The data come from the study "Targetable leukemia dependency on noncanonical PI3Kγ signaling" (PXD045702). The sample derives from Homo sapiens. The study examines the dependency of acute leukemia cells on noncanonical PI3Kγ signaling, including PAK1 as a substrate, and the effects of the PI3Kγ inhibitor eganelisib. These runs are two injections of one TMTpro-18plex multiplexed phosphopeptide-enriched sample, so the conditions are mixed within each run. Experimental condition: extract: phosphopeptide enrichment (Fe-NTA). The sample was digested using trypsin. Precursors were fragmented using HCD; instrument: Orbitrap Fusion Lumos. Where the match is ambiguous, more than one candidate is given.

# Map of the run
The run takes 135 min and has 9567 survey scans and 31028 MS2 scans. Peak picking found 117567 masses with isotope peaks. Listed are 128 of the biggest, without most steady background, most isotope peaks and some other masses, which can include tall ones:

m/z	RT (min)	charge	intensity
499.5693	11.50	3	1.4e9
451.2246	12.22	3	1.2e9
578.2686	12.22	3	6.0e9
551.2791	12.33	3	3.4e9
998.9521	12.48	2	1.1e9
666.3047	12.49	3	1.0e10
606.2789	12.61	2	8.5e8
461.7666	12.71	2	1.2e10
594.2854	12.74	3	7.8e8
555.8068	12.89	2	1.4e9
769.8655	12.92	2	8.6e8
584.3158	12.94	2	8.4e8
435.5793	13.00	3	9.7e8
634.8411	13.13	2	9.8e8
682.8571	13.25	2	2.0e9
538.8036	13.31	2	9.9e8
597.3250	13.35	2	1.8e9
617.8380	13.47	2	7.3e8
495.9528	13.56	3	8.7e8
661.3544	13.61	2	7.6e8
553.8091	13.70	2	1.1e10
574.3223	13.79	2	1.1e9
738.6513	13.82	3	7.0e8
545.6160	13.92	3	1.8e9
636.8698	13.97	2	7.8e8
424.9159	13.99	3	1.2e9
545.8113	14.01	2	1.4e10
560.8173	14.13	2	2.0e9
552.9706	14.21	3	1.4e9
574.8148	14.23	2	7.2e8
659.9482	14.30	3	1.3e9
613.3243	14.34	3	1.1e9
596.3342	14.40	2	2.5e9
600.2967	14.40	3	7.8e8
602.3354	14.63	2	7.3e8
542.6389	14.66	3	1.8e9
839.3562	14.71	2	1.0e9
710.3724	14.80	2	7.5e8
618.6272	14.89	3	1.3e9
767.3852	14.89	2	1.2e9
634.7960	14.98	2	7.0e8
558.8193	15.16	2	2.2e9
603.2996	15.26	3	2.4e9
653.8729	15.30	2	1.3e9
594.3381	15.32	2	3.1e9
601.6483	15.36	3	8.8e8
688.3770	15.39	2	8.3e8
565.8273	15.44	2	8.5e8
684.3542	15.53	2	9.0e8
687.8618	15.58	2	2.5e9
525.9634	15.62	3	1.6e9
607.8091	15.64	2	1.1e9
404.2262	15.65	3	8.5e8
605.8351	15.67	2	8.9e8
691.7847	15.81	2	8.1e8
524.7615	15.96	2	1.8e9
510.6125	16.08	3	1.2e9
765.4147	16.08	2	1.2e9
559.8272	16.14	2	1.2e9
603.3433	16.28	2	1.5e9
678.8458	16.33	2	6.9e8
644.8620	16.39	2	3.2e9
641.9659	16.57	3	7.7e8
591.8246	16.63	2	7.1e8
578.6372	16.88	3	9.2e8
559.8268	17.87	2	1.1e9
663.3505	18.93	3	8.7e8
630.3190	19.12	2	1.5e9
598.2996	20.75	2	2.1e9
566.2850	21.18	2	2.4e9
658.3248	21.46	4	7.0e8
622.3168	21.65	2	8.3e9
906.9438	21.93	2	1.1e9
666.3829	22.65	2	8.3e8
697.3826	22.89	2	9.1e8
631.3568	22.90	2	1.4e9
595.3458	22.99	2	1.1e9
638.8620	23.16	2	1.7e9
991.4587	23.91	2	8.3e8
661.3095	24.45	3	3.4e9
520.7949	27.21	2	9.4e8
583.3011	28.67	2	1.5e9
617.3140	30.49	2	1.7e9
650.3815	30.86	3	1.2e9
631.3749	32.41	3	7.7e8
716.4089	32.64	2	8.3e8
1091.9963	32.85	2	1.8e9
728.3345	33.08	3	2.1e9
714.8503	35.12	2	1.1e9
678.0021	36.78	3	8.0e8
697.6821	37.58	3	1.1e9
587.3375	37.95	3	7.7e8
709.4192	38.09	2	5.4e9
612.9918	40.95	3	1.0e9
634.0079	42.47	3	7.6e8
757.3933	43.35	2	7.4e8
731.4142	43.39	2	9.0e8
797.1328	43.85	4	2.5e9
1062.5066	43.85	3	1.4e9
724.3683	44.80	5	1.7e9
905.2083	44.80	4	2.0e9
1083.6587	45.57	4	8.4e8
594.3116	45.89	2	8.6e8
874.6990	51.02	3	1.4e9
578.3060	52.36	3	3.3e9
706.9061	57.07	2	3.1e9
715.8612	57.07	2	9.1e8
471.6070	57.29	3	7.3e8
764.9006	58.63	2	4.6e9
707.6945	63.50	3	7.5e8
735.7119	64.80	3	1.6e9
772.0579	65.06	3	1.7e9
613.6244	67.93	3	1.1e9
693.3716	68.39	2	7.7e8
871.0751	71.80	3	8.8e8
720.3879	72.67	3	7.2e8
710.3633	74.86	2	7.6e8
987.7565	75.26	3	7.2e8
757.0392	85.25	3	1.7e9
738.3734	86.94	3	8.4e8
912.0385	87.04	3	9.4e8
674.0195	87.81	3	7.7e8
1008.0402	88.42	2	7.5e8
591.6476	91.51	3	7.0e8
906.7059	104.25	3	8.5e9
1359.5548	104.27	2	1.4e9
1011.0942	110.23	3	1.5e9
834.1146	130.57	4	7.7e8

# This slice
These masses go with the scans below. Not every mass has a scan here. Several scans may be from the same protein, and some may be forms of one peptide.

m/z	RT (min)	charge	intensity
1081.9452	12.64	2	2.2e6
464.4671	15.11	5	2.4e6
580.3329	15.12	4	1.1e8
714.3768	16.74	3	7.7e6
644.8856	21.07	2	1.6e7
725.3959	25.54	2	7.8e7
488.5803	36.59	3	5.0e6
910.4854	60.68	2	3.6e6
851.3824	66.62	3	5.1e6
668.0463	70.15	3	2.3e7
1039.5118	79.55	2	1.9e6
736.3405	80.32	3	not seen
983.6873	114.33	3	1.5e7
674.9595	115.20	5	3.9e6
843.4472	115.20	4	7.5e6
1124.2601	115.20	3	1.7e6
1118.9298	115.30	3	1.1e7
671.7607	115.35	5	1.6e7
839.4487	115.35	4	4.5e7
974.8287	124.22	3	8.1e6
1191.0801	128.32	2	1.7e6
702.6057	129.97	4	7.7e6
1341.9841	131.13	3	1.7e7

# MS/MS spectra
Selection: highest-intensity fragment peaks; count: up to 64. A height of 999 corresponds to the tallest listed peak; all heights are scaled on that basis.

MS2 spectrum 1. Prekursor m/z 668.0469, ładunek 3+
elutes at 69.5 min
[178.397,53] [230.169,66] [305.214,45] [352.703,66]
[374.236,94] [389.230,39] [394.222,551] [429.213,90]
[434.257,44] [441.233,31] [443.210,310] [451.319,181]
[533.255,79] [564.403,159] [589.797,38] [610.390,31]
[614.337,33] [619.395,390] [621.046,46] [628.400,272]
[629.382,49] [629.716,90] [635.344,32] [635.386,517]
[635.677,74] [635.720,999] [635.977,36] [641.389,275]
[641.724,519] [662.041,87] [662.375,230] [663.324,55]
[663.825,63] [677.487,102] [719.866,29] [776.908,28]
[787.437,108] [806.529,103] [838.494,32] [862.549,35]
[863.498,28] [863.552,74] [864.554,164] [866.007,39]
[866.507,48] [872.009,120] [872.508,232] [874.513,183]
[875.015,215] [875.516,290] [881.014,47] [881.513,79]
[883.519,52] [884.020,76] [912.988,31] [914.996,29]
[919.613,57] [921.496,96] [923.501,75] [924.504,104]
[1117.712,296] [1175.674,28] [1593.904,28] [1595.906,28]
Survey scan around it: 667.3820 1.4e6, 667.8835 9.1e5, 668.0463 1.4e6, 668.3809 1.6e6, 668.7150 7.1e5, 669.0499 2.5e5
Match: [TMTpro]-EGGRT[Phospho]PTLEILK[TMTpro] (prob. 99%)
Labelled peaks: 305.214 tag ion; 352.703 b_4++; 394.222 b_5-H3PO4++; 434.257 b_1; 441.233 internal PTLE; 443.210 b_5++; 451.319 y_1; 533.255 b_7-H2O++; 564.403 y_2; 589.797 b_8-H2O++; 614.337 b_9-H3PO4++; 635.386 parent-H3PO4+++; 635.720 parent-H3PO4+++ isotope; 662.041 parent-H2O+++; 662.375 parent-NH3+++; 663.324 b_9++; 663.825 b_9++ isotope; 677.487 y_3; 719.866 b_10++; 787.437 b_5-H3PO4; 806.529 y_4; 919.613 y_5; 1117.712 y_7

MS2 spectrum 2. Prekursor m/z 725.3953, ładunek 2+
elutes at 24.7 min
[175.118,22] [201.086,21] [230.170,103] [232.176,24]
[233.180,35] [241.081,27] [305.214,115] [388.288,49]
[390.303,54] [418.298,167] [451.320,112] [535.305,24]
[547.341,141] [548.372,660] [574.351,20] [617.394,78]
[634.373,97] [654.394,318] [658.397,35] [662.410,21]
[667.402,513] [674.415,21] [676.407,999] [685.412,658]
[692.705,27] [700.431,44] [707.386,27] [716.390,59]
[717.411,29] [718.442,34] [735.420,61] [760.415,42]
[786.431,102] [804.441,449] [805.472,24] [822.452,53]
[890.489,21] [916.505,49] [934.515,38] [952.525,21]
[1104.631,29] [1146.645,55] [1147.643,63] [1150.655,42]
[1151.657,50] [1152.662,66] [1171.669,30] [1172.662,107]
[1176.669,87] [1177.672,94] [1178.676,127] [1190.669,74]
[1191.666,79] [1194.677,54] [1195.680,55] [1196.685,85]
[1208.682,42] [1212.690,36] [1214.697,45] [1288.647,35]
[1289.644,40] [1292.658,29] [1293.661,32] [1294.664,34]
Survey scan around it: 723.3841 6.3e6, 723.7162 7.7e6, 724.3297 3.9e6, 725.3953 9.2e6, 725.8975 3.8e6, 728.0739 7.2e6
Match: [TMTpro]-LESTS[Phospho]PK[TMTpro] (prob. 90%); or [TMTpro]-IESTS[Phospho]PK[TMTpro] (prob. 5%)
Mass alone cannot separate the I and L versions.
Labelled peaks (top candidate): 305.214 tag ion; 390.303 a_1; 418.298 b_1; 451.320 y_1; 547.341 b_2; 548.372 y_2; 617.394 y_3-H3PO4; 634.373 b_3; 676.407 parent-H3PO4++; 716.390 parent-H2O++; 717.411 b_4-H2O; 718.442 y_4-H3PO4; 735.420 b_4; 804.441 b_5-H3PO4; 805.472 y_5-H3PO4; 934.515 y_6-H3PO4

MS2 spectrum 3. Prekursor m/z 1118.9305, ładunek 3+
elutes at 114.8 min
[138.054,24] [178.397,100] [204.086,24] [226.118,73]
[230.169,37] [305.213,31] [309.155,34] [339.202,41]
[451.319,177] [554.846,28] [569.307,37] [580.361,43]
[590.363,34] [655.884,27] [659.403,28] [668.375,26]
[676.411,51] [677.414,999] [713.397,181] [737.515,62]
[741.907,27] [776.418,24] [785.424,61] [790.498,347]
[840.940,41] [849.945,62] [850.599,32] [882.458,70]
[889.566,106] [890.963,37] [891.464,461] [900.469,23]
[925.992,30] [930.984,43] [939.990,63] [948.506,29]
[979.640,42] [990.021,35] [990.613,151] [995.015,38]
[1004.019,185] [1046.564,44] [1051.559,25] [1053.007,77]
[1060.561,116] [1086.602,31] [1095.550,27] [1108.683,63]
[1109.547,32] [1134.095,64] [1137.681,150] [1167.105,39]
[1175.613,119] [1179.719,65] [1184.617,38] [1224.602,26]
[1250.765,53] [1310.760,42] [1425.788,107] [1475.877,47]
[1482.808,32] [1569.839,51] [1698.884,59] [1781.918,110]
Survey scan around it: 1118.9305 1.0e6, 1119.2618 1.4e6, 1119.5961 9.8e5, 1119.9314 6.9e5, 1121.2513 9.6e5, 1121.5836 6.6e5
Match: [TMTpro]-K[TMTpro]IEEAMDGSET[Phospho]PQLFTVLPEK[TMTpro] (prob. 99%)
Labelled peaks: 226.118 internal PQ; 305.213 tag ion; 339.202 internal PQL; 451.319 y_1; 554.846 b_4++; 580.361 y_2; 590.363 b_5++; 655.884 b_6++; 659.403 y_3-H2O; 677.414 y_3; 713.397 b_7++; 737.515 b_1; 741.907 b_8++; 776.418 b_9-H2O++; 785.424 b_9++; 790.498 y_4; 840.940 b_10-H2O++; 849.945 b_10++; 850.599 b_2; 889.566 y_5; 891.464 b_11-H3PO4++; 939.990 b_12-H3PO4++; 979.640 b_3; 990.613 y_6; 1004.019 b_13-H3PO4++; 1053.007 b_13++; 1060.561 b_14-H3PO4++; 1108.683 b_4; 1109.547 b_14++; 1134.095 b_15-H3PO4++; 1137.681 y_7; 1179.719 b_5; 1184.617 b_16-H3PO4++; 1224.602 b_16-H2O++; 1250.765 y_8; 1310.760 b_6; 1425.788 b_7; 1475.877 y_10; 1482.808 b_8; 1569.839 b_9; 1698.884 b_10; 1781.918 b_11-H3PO4

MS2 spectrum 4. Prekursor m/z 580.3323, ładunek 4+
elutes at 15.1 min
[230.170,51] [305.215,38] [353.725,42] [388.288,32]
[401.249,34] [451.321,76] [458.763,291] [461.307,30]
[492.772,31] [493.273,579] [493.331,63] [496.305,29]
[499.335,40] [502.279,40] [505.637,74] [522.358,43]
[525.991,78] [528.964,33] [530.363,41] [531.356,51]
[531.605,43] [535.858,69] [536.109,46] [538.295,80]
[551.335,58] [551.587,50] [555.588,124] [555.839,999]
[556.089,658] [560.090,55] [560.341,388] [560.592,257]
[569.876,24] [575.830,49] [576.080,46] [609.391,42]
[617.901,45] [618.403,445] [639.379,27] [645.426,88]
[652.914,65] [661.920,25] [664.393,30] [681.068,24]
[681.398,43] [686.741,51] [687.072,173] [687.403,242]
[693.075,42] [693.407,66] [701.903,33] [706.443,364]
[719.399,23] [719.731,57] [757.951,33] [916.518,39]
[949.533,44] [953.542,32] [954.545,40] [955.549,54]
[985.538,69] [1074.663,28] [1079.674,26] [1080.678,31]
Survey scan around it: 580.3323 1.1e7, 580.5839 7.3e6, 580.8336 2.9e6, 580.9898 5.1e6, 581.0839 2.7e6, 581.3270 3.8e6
Match: [TMTpro]-RPATADS[Phospho]PK[TMTpro]PSAK[TMTpro] (prob. 99%)
Labelled peaks: 305.215 tag ion; 353.725 y_4++; 401.249 b_5++; 451.321 y_1; 458.763 b_6++; 493.273 b_7-H3PO4++; 522.358 y_2; 530.363 internal PK[TMTpro]; 538.295 b_9+++; 555.839 parent-H3PO4++++; 556.089 parent-H3PO4++++ isotope; 569.876 y_5++; 575.830 parent-H2O++++; 576.080 parent-NH3++++; 609.391 y_3; 618.403 y_6++; 652.914 y_7-H3PO4++; 701.903 y_7++; 706.443 y_4; 757.951 b_9-H3PO4++; 916.518 b_6; 985.538 b_7-H3PO4

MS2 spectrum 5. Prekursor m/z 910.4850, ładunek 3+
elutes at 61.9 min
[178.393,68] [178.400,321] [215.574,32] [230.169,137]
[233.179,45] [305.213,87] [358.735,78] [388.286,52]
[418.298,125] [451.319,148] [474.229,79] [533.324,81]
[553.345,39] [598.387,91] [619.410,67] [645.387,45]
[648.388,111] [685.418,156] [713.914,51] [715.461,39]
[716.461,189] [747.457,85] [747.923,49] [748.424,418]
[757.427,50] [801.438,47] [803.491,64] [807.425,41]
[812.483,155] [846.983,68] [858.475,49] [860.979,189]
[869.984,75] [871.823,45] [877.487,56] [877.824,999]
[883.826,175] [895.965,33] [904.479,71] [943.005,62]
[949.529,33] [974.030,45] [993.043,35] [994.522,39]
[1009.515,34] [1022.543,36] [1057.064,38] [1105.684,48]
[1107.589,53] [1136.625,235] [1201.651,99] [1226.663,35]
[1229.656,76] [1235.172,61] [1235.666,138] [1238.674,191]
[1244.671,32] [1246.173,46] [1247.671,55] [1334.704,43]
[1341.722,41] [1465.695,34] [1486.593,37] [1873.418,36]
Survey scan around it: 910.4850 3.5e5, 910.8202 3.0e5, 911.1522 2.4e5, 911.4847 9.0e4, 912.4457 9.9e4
Match: [TMTpro]-ITEVSC[Carbamidomethyl]K[TMTpro]S[Phospho]PQPESFK[TMTpro] (prob. 99%)
Labelled peaks: 305.213 tag ion; 418.298 b_1; 451.319 y_1; 598.387 y_2; 648.388 b_3; 685.418 y_3; 713.914 b_7++; 747.457 b_4; 748.424 b_8-H3PO4++; 860.979 b_10-H3PO4++; 877.824 parent-H3PO4+++; 904.479 parent-H2O+++; 943.005 y_11-H3PO4++; 974.030 b_12-H3PO4++; 994.522 b_6; 1022.543 y_6-NH3; 1057.064 y_13-H3PO4++; 1107.589 y_14-H3PO4++; 1136.625 y_7

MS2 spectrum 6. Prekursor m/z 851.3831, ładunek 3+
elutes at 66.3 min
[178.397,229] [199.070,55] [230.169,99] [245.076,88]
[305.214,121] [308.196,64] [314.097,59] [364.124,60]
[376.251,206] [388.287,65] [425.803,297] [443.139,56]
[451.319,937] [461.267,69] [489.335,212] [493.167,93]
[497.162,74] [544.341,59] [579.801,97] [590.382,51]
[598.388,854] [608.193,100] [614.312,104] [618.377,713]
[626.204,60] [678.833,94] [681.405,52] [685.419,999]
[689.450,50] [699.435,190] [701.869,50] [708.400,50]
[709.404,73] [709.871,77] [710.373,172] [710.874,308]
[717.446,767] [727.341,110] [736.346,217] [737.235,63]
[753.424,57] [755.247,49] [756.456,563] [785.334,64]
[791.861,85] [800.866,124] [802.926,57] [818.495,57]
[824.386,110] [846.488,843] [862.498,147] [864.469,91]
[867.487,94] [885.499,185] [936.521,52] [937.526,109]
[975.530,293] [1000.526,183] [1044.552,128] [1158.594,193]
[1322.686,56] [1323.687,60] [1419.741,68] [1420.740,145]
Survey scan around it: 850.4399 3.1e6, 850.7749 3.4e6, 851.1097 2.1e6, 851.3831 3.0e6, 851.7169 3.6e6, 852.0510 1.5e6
Match: [TMTpro]-ALEVEES[Phospho]NS[Phospho]EDEASFK[TMTpro] (prob. 99%)
Labelled peaks: 245.076 internal ED; 305.214 tag ion; 376.251 b_1; 451.319 y_1; 489.335 b_2; 590.382 a_3; 598.388 y_2; 618.377 b_3; 685.419 y_3; 689.450 a_4; 699.435 b_4-H2O; 717.446 b_4; 756.456 y_4; 818.495 a_5; 846.488 b_5; 867.487 y_5-H2O; 885.499 y_5; 975.530 b_6; 1000.526 y_6; 1044.552 b_7-H3PO4; 1158.594 b_8-H3PO4

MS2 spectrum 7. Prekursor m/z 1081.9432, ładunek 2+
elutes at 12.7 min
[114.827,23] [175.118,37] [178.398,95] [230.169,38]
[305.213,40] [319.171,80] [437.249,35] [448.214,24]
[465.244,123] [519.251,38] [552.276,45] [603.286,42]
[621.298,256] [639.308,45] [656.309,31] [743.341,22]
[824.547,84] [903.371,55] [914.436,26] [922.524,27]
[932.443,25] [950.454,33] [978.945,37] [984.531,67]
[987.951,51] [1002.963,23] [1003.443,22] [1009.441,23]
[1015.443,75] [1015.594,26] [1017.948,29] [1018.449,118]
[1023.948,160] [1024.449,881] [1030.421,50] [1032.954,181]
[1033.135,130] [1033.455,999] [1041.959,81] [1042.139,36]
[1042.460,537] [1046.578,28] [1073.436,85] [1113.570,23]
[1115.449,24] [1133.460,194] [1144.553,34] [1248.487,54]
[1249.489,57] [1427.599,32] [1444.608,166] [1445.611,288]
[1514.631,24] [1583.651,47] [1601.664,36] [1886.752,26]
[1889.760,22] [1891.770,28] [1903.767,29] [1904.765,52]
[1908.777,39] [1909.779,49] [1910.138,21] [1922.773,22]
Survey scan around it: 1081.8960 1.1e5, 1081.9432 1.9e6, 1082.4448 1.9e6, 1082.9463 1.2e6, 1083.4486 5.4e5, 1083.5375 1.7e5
Match: [TMTpro]-C[Carbamidomethyl]SS[Phospho]PVDTEC[Carbamidomethyl]SHAEGSR (prob. 99%)
Labelled peaks: 175.118 y_1; 305.213 tag ion; 319.171 y_3; 437.249 a_1; 448.214 y_4; 465.244 b_1; 519.251 y_5; 552.276 b_2; 621.298 b_3-H3PO4; 656.309 y_6; 743.341 y_7; 903.371 y_8; 932.443 b_6-H3PO4; 1030.421 b_6; 1032.954 parent-H3PO4++; 1073.436 parent-NH3++; 1115.449 y_10-H2O; 1133.460 y_10; 1248.487 y_11; 1249.489 y_11 isotope; 1444.608 y_13; 1445.611 y_13 isotope

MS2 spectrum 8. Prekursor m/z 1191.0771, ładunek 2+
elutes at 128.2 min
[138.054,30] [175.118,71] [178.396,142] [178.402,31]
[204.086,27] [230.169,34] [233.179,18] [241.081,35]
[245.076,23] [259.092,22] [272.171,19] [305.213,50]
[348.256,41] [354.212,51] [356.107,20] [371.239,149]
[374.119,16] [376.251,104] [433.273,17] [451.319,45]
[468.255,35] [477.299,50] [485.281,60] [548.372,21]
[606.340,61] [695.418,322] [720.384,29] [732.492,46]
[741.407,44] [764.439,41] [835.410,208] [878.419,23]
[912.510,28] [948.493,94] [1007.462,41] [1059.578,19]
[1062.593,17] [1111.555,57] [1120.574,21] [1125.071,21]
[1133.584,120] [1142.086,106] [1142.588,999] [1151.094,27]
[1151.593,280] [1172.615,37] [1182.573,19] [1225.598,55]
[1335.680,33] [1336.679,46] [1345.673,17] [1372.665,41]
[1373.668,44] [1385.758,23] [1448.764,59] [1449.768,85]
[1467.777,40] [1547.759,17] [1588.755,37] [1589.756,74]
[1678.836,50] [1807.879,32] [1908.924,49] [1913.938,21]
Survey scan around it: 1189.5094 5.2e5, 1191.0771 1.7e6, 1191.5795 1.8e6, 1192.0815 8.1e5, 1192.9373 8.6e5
Match: [TMTpro]-ATENDIYNFFS[Phospho]PLNPVR (prob. 99%)
Labelled peaks: 175.118 y_1; 305.213 tag ion; 348.256 a_1; 354.212 y_3-NH3; 371.239 y_3; 376.251 b_1; 468.255 y_4-NH3; 477.299 b_2; 485.281 y_4; 606.340 b_3; 695.418 y_6; 720.384 b_4; 764.439 y_7-H3PO4; 835.410 b_5; 948.493 b_6; 1111.555 b_7; 1142.086 parent-H3PO4++; 1172.615 y_10-H3PO4; 1225.598 b_8; 1335.680 y_11-H3PO4; 1336.679 y_11-H3PO4 isotope; 1372.665 b_9; 1373.668 b_9 isotope; 1448.764 y_12-H3PO4; 1449.768 y_12-H3PO4 isotope; 1588.755 b_11-H3PO4

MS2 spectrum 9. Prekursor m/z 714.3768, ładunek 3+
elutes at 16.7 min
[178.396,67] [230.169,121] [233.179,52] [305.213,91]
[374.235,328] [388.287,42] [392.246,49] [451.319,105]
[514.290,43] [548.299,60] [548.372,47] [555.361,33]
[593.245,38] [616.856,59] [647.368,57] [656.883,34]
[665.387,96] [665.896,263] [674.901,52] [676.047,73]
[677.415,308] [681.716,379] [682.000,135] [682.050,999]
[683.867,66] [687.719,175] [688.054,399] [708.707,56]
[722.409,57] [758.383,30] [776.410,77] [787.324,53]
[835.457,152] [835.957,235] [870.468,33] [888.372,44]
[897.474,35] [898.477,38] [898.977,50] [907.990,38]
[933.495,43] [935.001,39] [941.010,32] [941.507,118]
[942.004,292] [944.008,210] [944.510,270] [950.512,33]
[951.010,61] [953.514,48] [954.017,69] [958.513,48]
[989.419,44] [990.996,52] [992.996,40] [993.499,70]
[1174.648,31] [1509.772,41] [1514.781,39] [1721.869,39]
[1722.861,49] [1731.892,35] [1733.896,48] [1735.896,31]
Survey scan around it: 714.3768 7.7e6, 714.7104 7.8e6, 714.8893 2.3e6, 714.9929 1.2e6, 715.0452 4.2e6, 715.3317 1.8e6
Match: [TMTpro]-S[Phospho]PESC[Carbamidomethyl]SK[TMTpro]PEK[TMTpro] (prob. 95%)
Labelled peaks: 305.213 tag ion; 451.319 y_1; 555.361 y_4++; 677.415 y_3; 681.716 parent-H3PO4+++; 683.867 b_7-H3PO4++; 722.409 y_7++; 835.457 y_9++; 835.957 y_9++ isotope

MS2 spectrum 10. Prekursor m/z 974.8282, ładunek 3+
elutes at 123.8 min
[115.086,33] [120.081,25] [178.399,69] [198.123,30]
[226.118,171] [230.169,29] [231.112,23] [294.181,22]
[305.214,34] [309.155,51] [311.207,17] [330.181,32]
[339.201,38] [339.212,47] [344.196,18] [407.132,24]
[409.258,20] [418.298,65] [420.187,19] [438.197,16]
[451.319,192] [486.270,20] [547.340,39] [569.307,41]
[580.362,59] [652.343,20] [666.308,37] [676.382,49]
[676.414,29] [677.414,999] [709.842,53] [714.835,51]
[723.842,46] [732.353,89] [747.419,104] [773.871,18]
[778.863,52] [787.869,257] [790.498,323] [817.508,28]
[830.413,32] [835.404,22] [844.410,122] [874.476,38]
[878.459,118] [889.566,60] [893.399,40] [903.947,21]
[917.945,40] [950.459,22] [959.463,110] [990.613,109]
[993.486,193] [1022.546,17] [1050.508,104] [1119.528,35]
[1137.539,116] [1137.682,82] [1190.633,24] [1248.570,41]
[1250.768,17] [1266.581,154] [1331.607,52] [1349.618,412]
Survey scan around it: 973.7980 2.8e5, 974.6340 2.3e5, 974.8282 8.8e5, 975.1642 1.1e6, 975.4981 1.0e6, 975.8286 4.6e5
Relative to scan 3, the neutral mass is about 432.31 Da lighter. The peaks in common include that scan's y_1, y_2, y_3, y_4, y_5, y_6, y_7 and y_8. Moved by the same mass: that scan's b_2 to 418.298 (b_1 here), b_3 to 547.340 (b_2 here), b_4 to 676.382 (b_3 here), b_5 to 747.419 (b_4 here), b_6 to 878.459 (b_5 here).
Match: [TMTpro]-IEEAMDGSET[Phospho]PQLFTVLPEK[TMTpro] (prob. 99%)
Labelled peaks: 120.081 Imm-F; 198.123 internal PQ-CO; 226.118 internal PQ; 305.214 tag ion; 339.201 internal PQL; 339.212 y_3++; 407.132 internal T[Phospho]PQ; 418.298 b_1; 451.319 y_1; 486.270 internal PQLF; 547.340 b_2; 580.362 y_2; 676.382 b_3; 677.414 y_3; 747.419 b_4; 790.498 y_4; 878.459 b_5; 889.566 y_5; 990.613 y_6; 993.486 b_6; 1050.508 b_7; 1119.528 b_8-H2O; 1137.539 b_8; 1137.682 y_7; 1248.570 b_9-H2O; 1250.768 y_8; 1266.581 b_9; 1349.618 b_10-H3PO4

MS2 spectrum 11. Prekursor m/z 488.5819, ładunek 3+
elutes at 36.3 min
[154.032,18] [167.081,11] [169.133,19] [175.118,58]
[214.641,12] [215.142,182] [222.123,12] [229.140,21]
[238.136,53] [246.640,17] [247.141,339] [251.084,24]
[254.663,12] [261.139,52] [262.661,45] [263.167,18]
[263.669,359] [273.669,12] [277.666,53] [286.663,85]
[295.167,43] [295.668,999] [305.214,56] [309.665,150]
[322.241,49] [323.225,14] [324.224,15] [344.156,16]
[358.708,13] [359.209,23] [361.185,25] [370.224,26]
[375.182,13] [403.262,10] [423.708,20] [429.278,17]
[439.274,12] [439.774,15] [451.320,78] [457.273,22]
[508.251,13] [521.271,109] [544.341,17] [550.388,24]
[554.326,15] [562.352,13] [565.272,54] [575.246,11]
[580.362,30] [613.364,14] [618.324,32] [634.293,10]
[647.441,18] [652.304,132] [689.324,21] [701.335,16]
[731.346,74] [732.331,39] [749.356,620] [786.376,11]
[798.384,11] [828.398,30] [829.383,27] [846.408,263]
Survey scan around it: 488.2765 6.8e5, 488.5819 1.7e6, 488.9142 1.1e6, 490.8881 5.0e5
Match: not identified

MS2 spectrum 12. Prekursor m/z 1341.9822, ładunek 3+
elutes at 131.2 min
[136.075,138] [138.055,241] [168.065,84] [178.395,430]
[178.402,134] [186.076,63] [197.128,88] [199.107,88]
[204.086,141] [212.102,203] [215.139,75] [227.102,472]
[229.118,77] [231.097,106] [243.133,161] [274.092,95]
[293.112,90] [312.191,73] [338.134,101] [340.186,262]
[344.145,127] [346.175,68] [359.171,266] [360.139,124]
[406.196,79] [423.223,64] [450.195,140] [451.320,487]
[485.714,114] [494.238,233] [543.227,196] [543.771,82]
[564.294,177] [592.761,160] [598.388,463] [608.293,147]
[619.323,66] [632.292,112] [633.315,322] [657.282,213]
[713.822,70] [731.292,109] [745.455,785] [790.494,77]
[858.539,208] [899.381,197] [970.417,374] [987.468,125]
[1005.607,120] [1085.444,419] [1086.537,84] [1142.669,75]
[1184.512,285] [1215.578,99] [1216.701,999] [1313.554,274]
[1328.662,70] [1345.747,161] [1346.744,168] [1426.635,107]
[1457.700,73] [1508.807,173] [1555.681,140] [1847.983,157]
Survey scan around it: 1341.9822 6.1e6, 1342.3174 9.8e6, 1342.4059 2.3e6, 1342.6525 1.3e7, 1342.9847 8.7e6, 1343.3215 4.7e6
Match: [TMTpro]-GSDS[Phospho]PAADVEIEYVTEEPEIYEPNFIFFK[TMTpro] (prob. 99%)
Labelled peaks: 136.075 Imm-Y; 199.107 internal EP-CO; 212.102 internal PN; 215.139 internal EI-CO; 227.102 internal EP; 229.118 internal VE; 231.097 internal TE; 243.133 internal EI; 293.112 internal EY; 340.186 internal PEI; 344.145 internal DVE; 359.171 internal PNF; 360.139 internal TEE; 406.196 internal IEY; 451.320 y_1; 564.294 b_3; 598.388 y_2; 619.323 internal PNFIF; 632.292 internal PEIYE; 633.315 b_4-H3PO4; 731.292 b_4; 745.455 y_3; 858.539 y_4; 899.381 b_6; 970.417 b_7; 987.468 b_8-H3PO4; 1005.607 y_5; 1085.444 b_8; 1086.537 b_9-H3PO4; 1184.512 b_9; 1215.578 b_10-H3PO4; 1216.701 y_7; 1313.554 b_10; 1328.662 b_11-H3PO4; 1345.747 y_8; 1346.744 y_8 isotope; 1426.635 b_11; 1457.700 b_12-H3PO4; 1508.807 y_9; 1555.681 b_12; 1847.983 y_12

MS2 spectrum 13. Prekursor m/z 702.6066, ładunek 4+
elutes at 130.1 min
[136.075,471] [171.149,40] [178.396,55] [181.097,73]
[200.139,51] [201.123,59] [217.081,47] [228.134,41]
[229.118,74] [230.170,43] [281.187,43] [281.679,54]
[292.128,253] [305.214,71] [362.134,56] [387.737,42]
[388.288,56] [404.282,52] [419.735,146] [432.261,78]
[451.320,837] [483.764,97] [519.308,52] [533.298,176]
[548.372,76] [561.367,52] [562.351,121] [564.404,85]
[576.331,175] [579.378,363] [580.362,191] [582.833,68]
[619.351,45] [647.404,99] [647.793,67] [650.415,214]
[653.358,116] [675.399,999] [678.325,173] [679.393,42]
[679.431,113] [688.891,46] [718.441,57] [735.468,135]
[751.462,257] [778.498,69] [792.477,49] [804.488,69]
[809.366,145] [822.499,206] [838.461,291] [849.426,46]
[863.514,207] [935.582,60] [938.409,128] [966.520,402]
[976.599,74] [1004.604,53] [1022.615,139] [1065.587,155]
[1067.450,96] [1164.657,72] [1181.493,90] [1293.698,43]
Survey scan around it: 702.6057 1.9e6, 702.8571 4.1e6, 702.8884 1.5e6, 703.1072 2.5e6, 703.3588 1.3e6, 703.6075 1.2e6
Match: [TMTpro]-EDEMEENLTQVGS[Phospho]ILGNLK[TMTpro] (prob. 65%); or [TMTpro]-EDEMEENLT[Phospho]QVGSILGNLK[TMTpro] (prob. 25%)
The peaks do not settle the modification site.
Labelled peaks (top candidate): 305.214 tag ion; 451.320 y_1; 564.404 y_2; 678.325 b_3; 718.441 y_4-NH3; 735.468 y_4; 809.366 b_4; 938.409 b_5; 1067.450 b_6; 1181.493 b_7

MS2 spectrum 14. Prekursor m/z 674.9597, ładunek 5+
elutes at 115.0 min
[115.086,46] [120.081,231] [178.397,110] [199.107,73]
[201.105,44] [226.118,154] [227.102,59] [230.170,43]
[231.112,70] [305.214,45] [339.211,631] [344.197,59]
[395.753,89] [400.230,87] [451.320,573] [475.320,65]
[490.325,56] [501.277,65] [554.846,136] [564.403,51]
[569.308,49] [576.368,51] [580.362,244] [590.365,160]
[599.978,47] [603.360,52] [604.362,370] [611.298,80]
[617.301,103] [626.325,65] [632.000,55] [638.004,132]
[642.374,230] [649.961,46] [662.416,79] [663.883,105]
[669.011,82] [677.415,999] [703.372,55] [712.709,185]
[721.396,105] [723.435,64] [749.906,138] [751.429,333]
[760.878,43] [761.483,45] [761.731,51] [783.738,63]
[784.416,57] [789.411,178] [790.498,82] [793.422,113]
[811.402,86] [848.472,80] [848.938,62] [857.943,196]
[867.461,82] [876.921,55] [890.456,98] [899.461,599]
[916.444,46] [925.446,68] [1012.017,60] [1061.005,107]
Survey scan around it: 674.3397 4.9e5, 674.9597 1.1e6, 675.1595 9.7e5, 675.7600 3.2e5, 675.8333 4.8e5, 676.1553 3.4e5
Against scan 3, the neutral mass is about 15.99 Da heavier. The peaks in common include scan 3's b_4++, b_5++, y_1, y_2, y_3 and y_4. Shifted by that mass, divided by the ion's charge: that scan's b_6++ to 663.883, b_7++ to 721.396, b_8++ to 749.906, b_9++ to 793.422, b_10++ to 857.943.
Match: [TMTpro]-K[TMTpro]IEEAM[Oxidation]DGSET[Phospho]PQLFTVLPEK[TMTpro] (prob. 85%); or [TMTpro]-K[TMTpro]IEEAM[Oxidation]DGS[Phospho]ETPQLFTVLPEK[TMTpro] (prob. 10%)
The peaks do not settle the modification site.
Labelled peaks (top candidate): 120.081 Imm-F; 199.107 internal PE-CO; 226.118 internal PQ; 227.102 internal PE; 305.214 tag ion; 339.211 y_3++; 395.753 y_4++; 451.320 y_1; 490.325 b_3++; 554.846 b_4++; 580.362 y_2; 590.365 b_5++; 663.883 b_6++; 677.415 y_3; 721.396 b_7++; 749.906 b_8++; 784.416 b_9-H2O++; 790.498 y_4; 793.422 b_9++; 848.938 b_10-H2O++; 857.943 b_10++; 899.461 b_11-H3PO4++; 1012.017 b_13-H3PO4++; 1061.005 b_13++

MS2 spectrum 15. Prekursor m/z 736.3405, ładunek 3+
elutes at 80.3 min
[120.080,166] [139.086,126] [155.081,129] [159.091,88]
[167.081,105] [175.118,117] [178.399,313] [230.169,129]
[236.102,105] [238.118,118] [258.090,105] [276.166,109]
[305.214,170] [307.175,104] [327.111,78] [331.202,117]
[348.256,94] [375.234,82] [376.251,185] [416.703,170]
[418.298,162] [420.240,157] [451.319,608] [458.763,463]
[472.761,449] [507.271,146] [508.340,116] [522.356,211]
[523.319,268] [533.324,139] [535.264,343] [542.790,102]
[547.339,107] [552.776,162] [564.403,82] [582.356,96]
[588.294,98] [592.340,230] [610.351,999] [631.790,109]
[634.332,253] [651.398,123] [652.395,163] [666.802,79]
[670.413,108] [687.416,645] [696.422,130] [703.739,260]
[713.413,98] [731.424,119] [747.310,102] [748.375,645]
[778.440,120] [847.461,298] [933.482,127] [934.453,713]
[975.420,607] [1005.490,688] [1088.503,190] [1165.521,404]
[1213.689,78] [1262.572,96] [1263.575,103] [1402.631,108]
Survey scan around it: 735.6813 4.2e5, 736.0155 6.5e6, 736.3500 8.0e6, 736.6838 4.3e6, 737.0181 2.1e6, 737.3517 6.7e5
Match: [TMTpro]-AFSPAS[Phospho]PC[Carbamidomethyl]AWNVC[Carbamidomethyl]VTR (prob. 99%)
Labelled peaks: 120.080 Imm-F; 159.091 Imm-W; 175.118 y_1; 258.090 internal PC[Carbamidomethyl]; 276.166 y_2; 305.214 tag ion; 348.256 a_1; 375.234 y_3; 376.251 b_1; 523.319 b_2; 535.264 y_4; 582.356 a_3; 592.340 b_3-H2O; 610.351 b_3; 631.790 y_10++; 634.332 y_5; 748.375 y_6; 778.440 b_5; 847.461 b_6-H3PO4; 934.453 y_7; 1005.490 y_8; 1165.521 y_9; 1262.572 y_10; 1263.575 y_10 isotope; 1402.631 y_12-H3PO4

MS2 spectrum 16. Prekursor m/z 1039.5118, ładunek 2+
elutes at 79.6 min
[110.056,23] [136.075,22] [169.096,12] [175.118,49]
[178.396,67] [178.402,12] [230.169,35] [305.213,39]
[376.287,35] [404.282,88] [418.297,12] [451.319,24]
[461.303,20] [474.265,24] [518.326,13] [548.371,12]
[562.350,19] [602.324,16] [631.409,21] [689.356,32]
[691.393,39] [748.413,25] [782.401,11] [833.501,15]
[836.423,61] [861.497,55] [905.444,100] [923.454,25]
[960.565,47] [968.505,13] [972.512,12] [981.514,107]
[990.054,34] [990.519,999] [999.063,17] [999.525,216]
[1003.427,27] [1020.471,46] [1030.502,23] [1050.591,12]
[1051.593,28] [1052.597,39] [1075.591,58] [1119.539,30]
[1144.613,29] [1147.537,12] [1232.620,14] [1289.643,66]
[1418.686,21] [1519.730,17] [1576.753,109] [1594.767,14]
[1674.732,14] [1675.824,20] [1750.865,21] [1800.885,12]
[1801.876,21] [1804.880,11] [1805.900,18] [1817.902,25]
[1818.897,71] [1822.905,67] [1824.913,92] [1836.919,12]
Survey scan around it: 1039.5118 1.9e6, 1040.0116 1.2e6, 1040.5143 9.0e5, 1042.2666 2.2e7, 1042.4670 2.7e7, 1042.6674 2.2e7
Match: [TMTpro]-VGTEGLVDS[Phospho]FSQGLER (prob. 99%)
Labelled peaks: 175.118 y_1; 305.213 tag ion; 376.287 a_1; 404.282 b_1; 461.303 b_2; 474.265 y_4; 562.350 b_3; 602.324 y_5; 689.356 y_6; 691.393 b_4; 748.413 b_5; 833.501 a_6; 836.423 y_7; 861.497 b_6; 905.444 y_8-H3PO4; 960.565 b_7; 990.519 parent-H3PO4++; 1003.427 y_8; 1020.471 y_9-H3PO4; 1030.502 parent-H2O++; 1075.591 b_8; 1119.539 y_10-H3PO4; 1144.613 b_9-H3PO4; 1232.620 y_11-H3PO4; 1289.643 y_12-H3PO4; 1418.686 y_13-H3PO4; 1519.730 y_14-H3PO4; 1576.753 y_15-H3PO4; 1674.732 y_15

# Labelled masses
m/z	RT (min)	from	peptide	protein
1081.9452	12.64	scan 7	[TMTpro]-C[Carbamidomethyl]SS[Phospho]PVDTEC[Carbamidomethyl]SHAEGSR	PPP6R2 (or a close relative)
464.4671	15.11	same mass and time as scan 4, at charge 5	[TMTpro]-RPATADS[Phospho]PK[TMTpro]PSAK[TMTpro]	MLLT1
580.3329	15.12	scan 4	[TMTpro]-RPATADS[Phospho]PK[TMTpro]PSAK[TMTpro]	MLLT1
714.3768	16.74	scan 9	[TMTpro]-S[Phospho]PESC[Carbamidomethyl]SK[TMTpro]PEK[TMTpro]	MLLT1
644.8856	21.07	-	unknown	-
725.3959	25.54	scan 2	[TMTpro]-LESTS[Phospho]PK[TMTpro]	MLLT1 (or a close relative)
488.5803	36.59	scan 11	unknown	-
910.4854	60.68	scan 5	[TMTpro]-ITEVSC[Carbamidomethyl]K[TMTpro]S[Phospho]PQPESFK[TMTpro]	MKI67
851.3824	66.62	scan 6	[TMTpro]-ALEVEES[Phospho]NS[Phospho]EDEASFK[TMTpro]	MLLT1
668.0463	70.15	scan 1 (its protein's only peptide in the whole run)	[TMTpro]-EGGRT[Phospho]PTLEILK[TMTpro]	FES (rests on one peptide)
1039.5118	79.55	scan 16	[TMTpro]-VGTEGLVDS[Phospho]FSQGLER	PPP6R2 (or a close relative)
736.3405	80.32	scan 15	[TMTpro]-AFSPAS[Phospho]PC[Carbamidomethyl]AWNVC[Carbamidomethyl]VTR	PPP6R2 (or a close relative)
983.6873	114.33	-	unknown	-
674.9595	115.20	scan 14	[TMTpro]-K[TMTpro]IEEAM[Oxidation]DGSET[Phospho]PQLFTVLPEK[TMTpro] (site uncertain)	SF3B2
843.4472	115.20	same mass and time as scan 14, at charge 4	[TMTpro]-K[TMTpro]IEEAM[Oxidation]DGSET[Phospho]PQLFTVLPEK[TMTpro] (site uncertain)	SF3B2
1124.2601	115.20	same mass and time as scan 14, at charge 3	[TMTpro]-K[TMTpro]IEEAM[Oxidation]DGSET[Phospho]PQLFTVLPEK[TMTpro] (site uncertain)	SF3B2
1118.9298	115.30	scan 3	[TMTpro]-K[TMTpro]IEEAMDGSET[Phospho]PQLFTVLPEK[TMTpro]	SF3B2
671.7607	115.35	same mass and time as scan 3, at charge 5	[TMTpro]-K[TMTpro]IEEAMDGSET[Phospho]PQLFTVLPEK[TMTpro]	SF3B2
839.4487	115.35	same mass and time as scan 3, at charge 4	[TMTpro]-K[TMTpro]IEEAMDGSET[Phospho]PQLFTVLPEK[TMTpro]	SF3B2
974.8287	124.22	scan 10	[TMTpro]-IEEAMDGSET[Phospho]PQLFTVLPEK[TMTpro]	SF3B2
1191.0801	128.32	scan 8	[TMTpro]-ATENDIYNFFS[Phospho]PLNPVR	HNRNPH1 (or a close relative)
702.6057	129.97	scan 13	[TMTpro]-EDEMEENLTQVGS[Phospho]ILGNLK[TMTpro] (site uncertain)	SNAP23
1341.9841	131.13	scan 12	[TMTpro]-GSDS[Phospho]PAADVEIEYVTEEPEIYEPNFIFFK[TMTpro]	SF3B2

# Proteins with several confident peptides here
- Scans 2, 4, 6 and 9: 4 peptides of Protein ENL (MLLT1, Q03111). These scans cover residues 263-269, 286-298, 353-368 and 475-484 of its 559 residues. 1 of the peptides could also come from a close relative.
- Scans 3, 10, 12 and 14: 3 peptides of Splicing factor 3B subunit 2 (SF3B2, Q13435). These scans cover residues 359-387 and 770-790 of its 895 residues.
- Scans 7, 15 and 16: 3 peptides of Isoform 2 of Serine/threonine-protein phosphatase 6 regulatory subunit 2 (PPP6R2, O75170-2). These scans cover residues 281-296, 743-758 and 765-780 of its 927 residues. Each could also come from a close relative.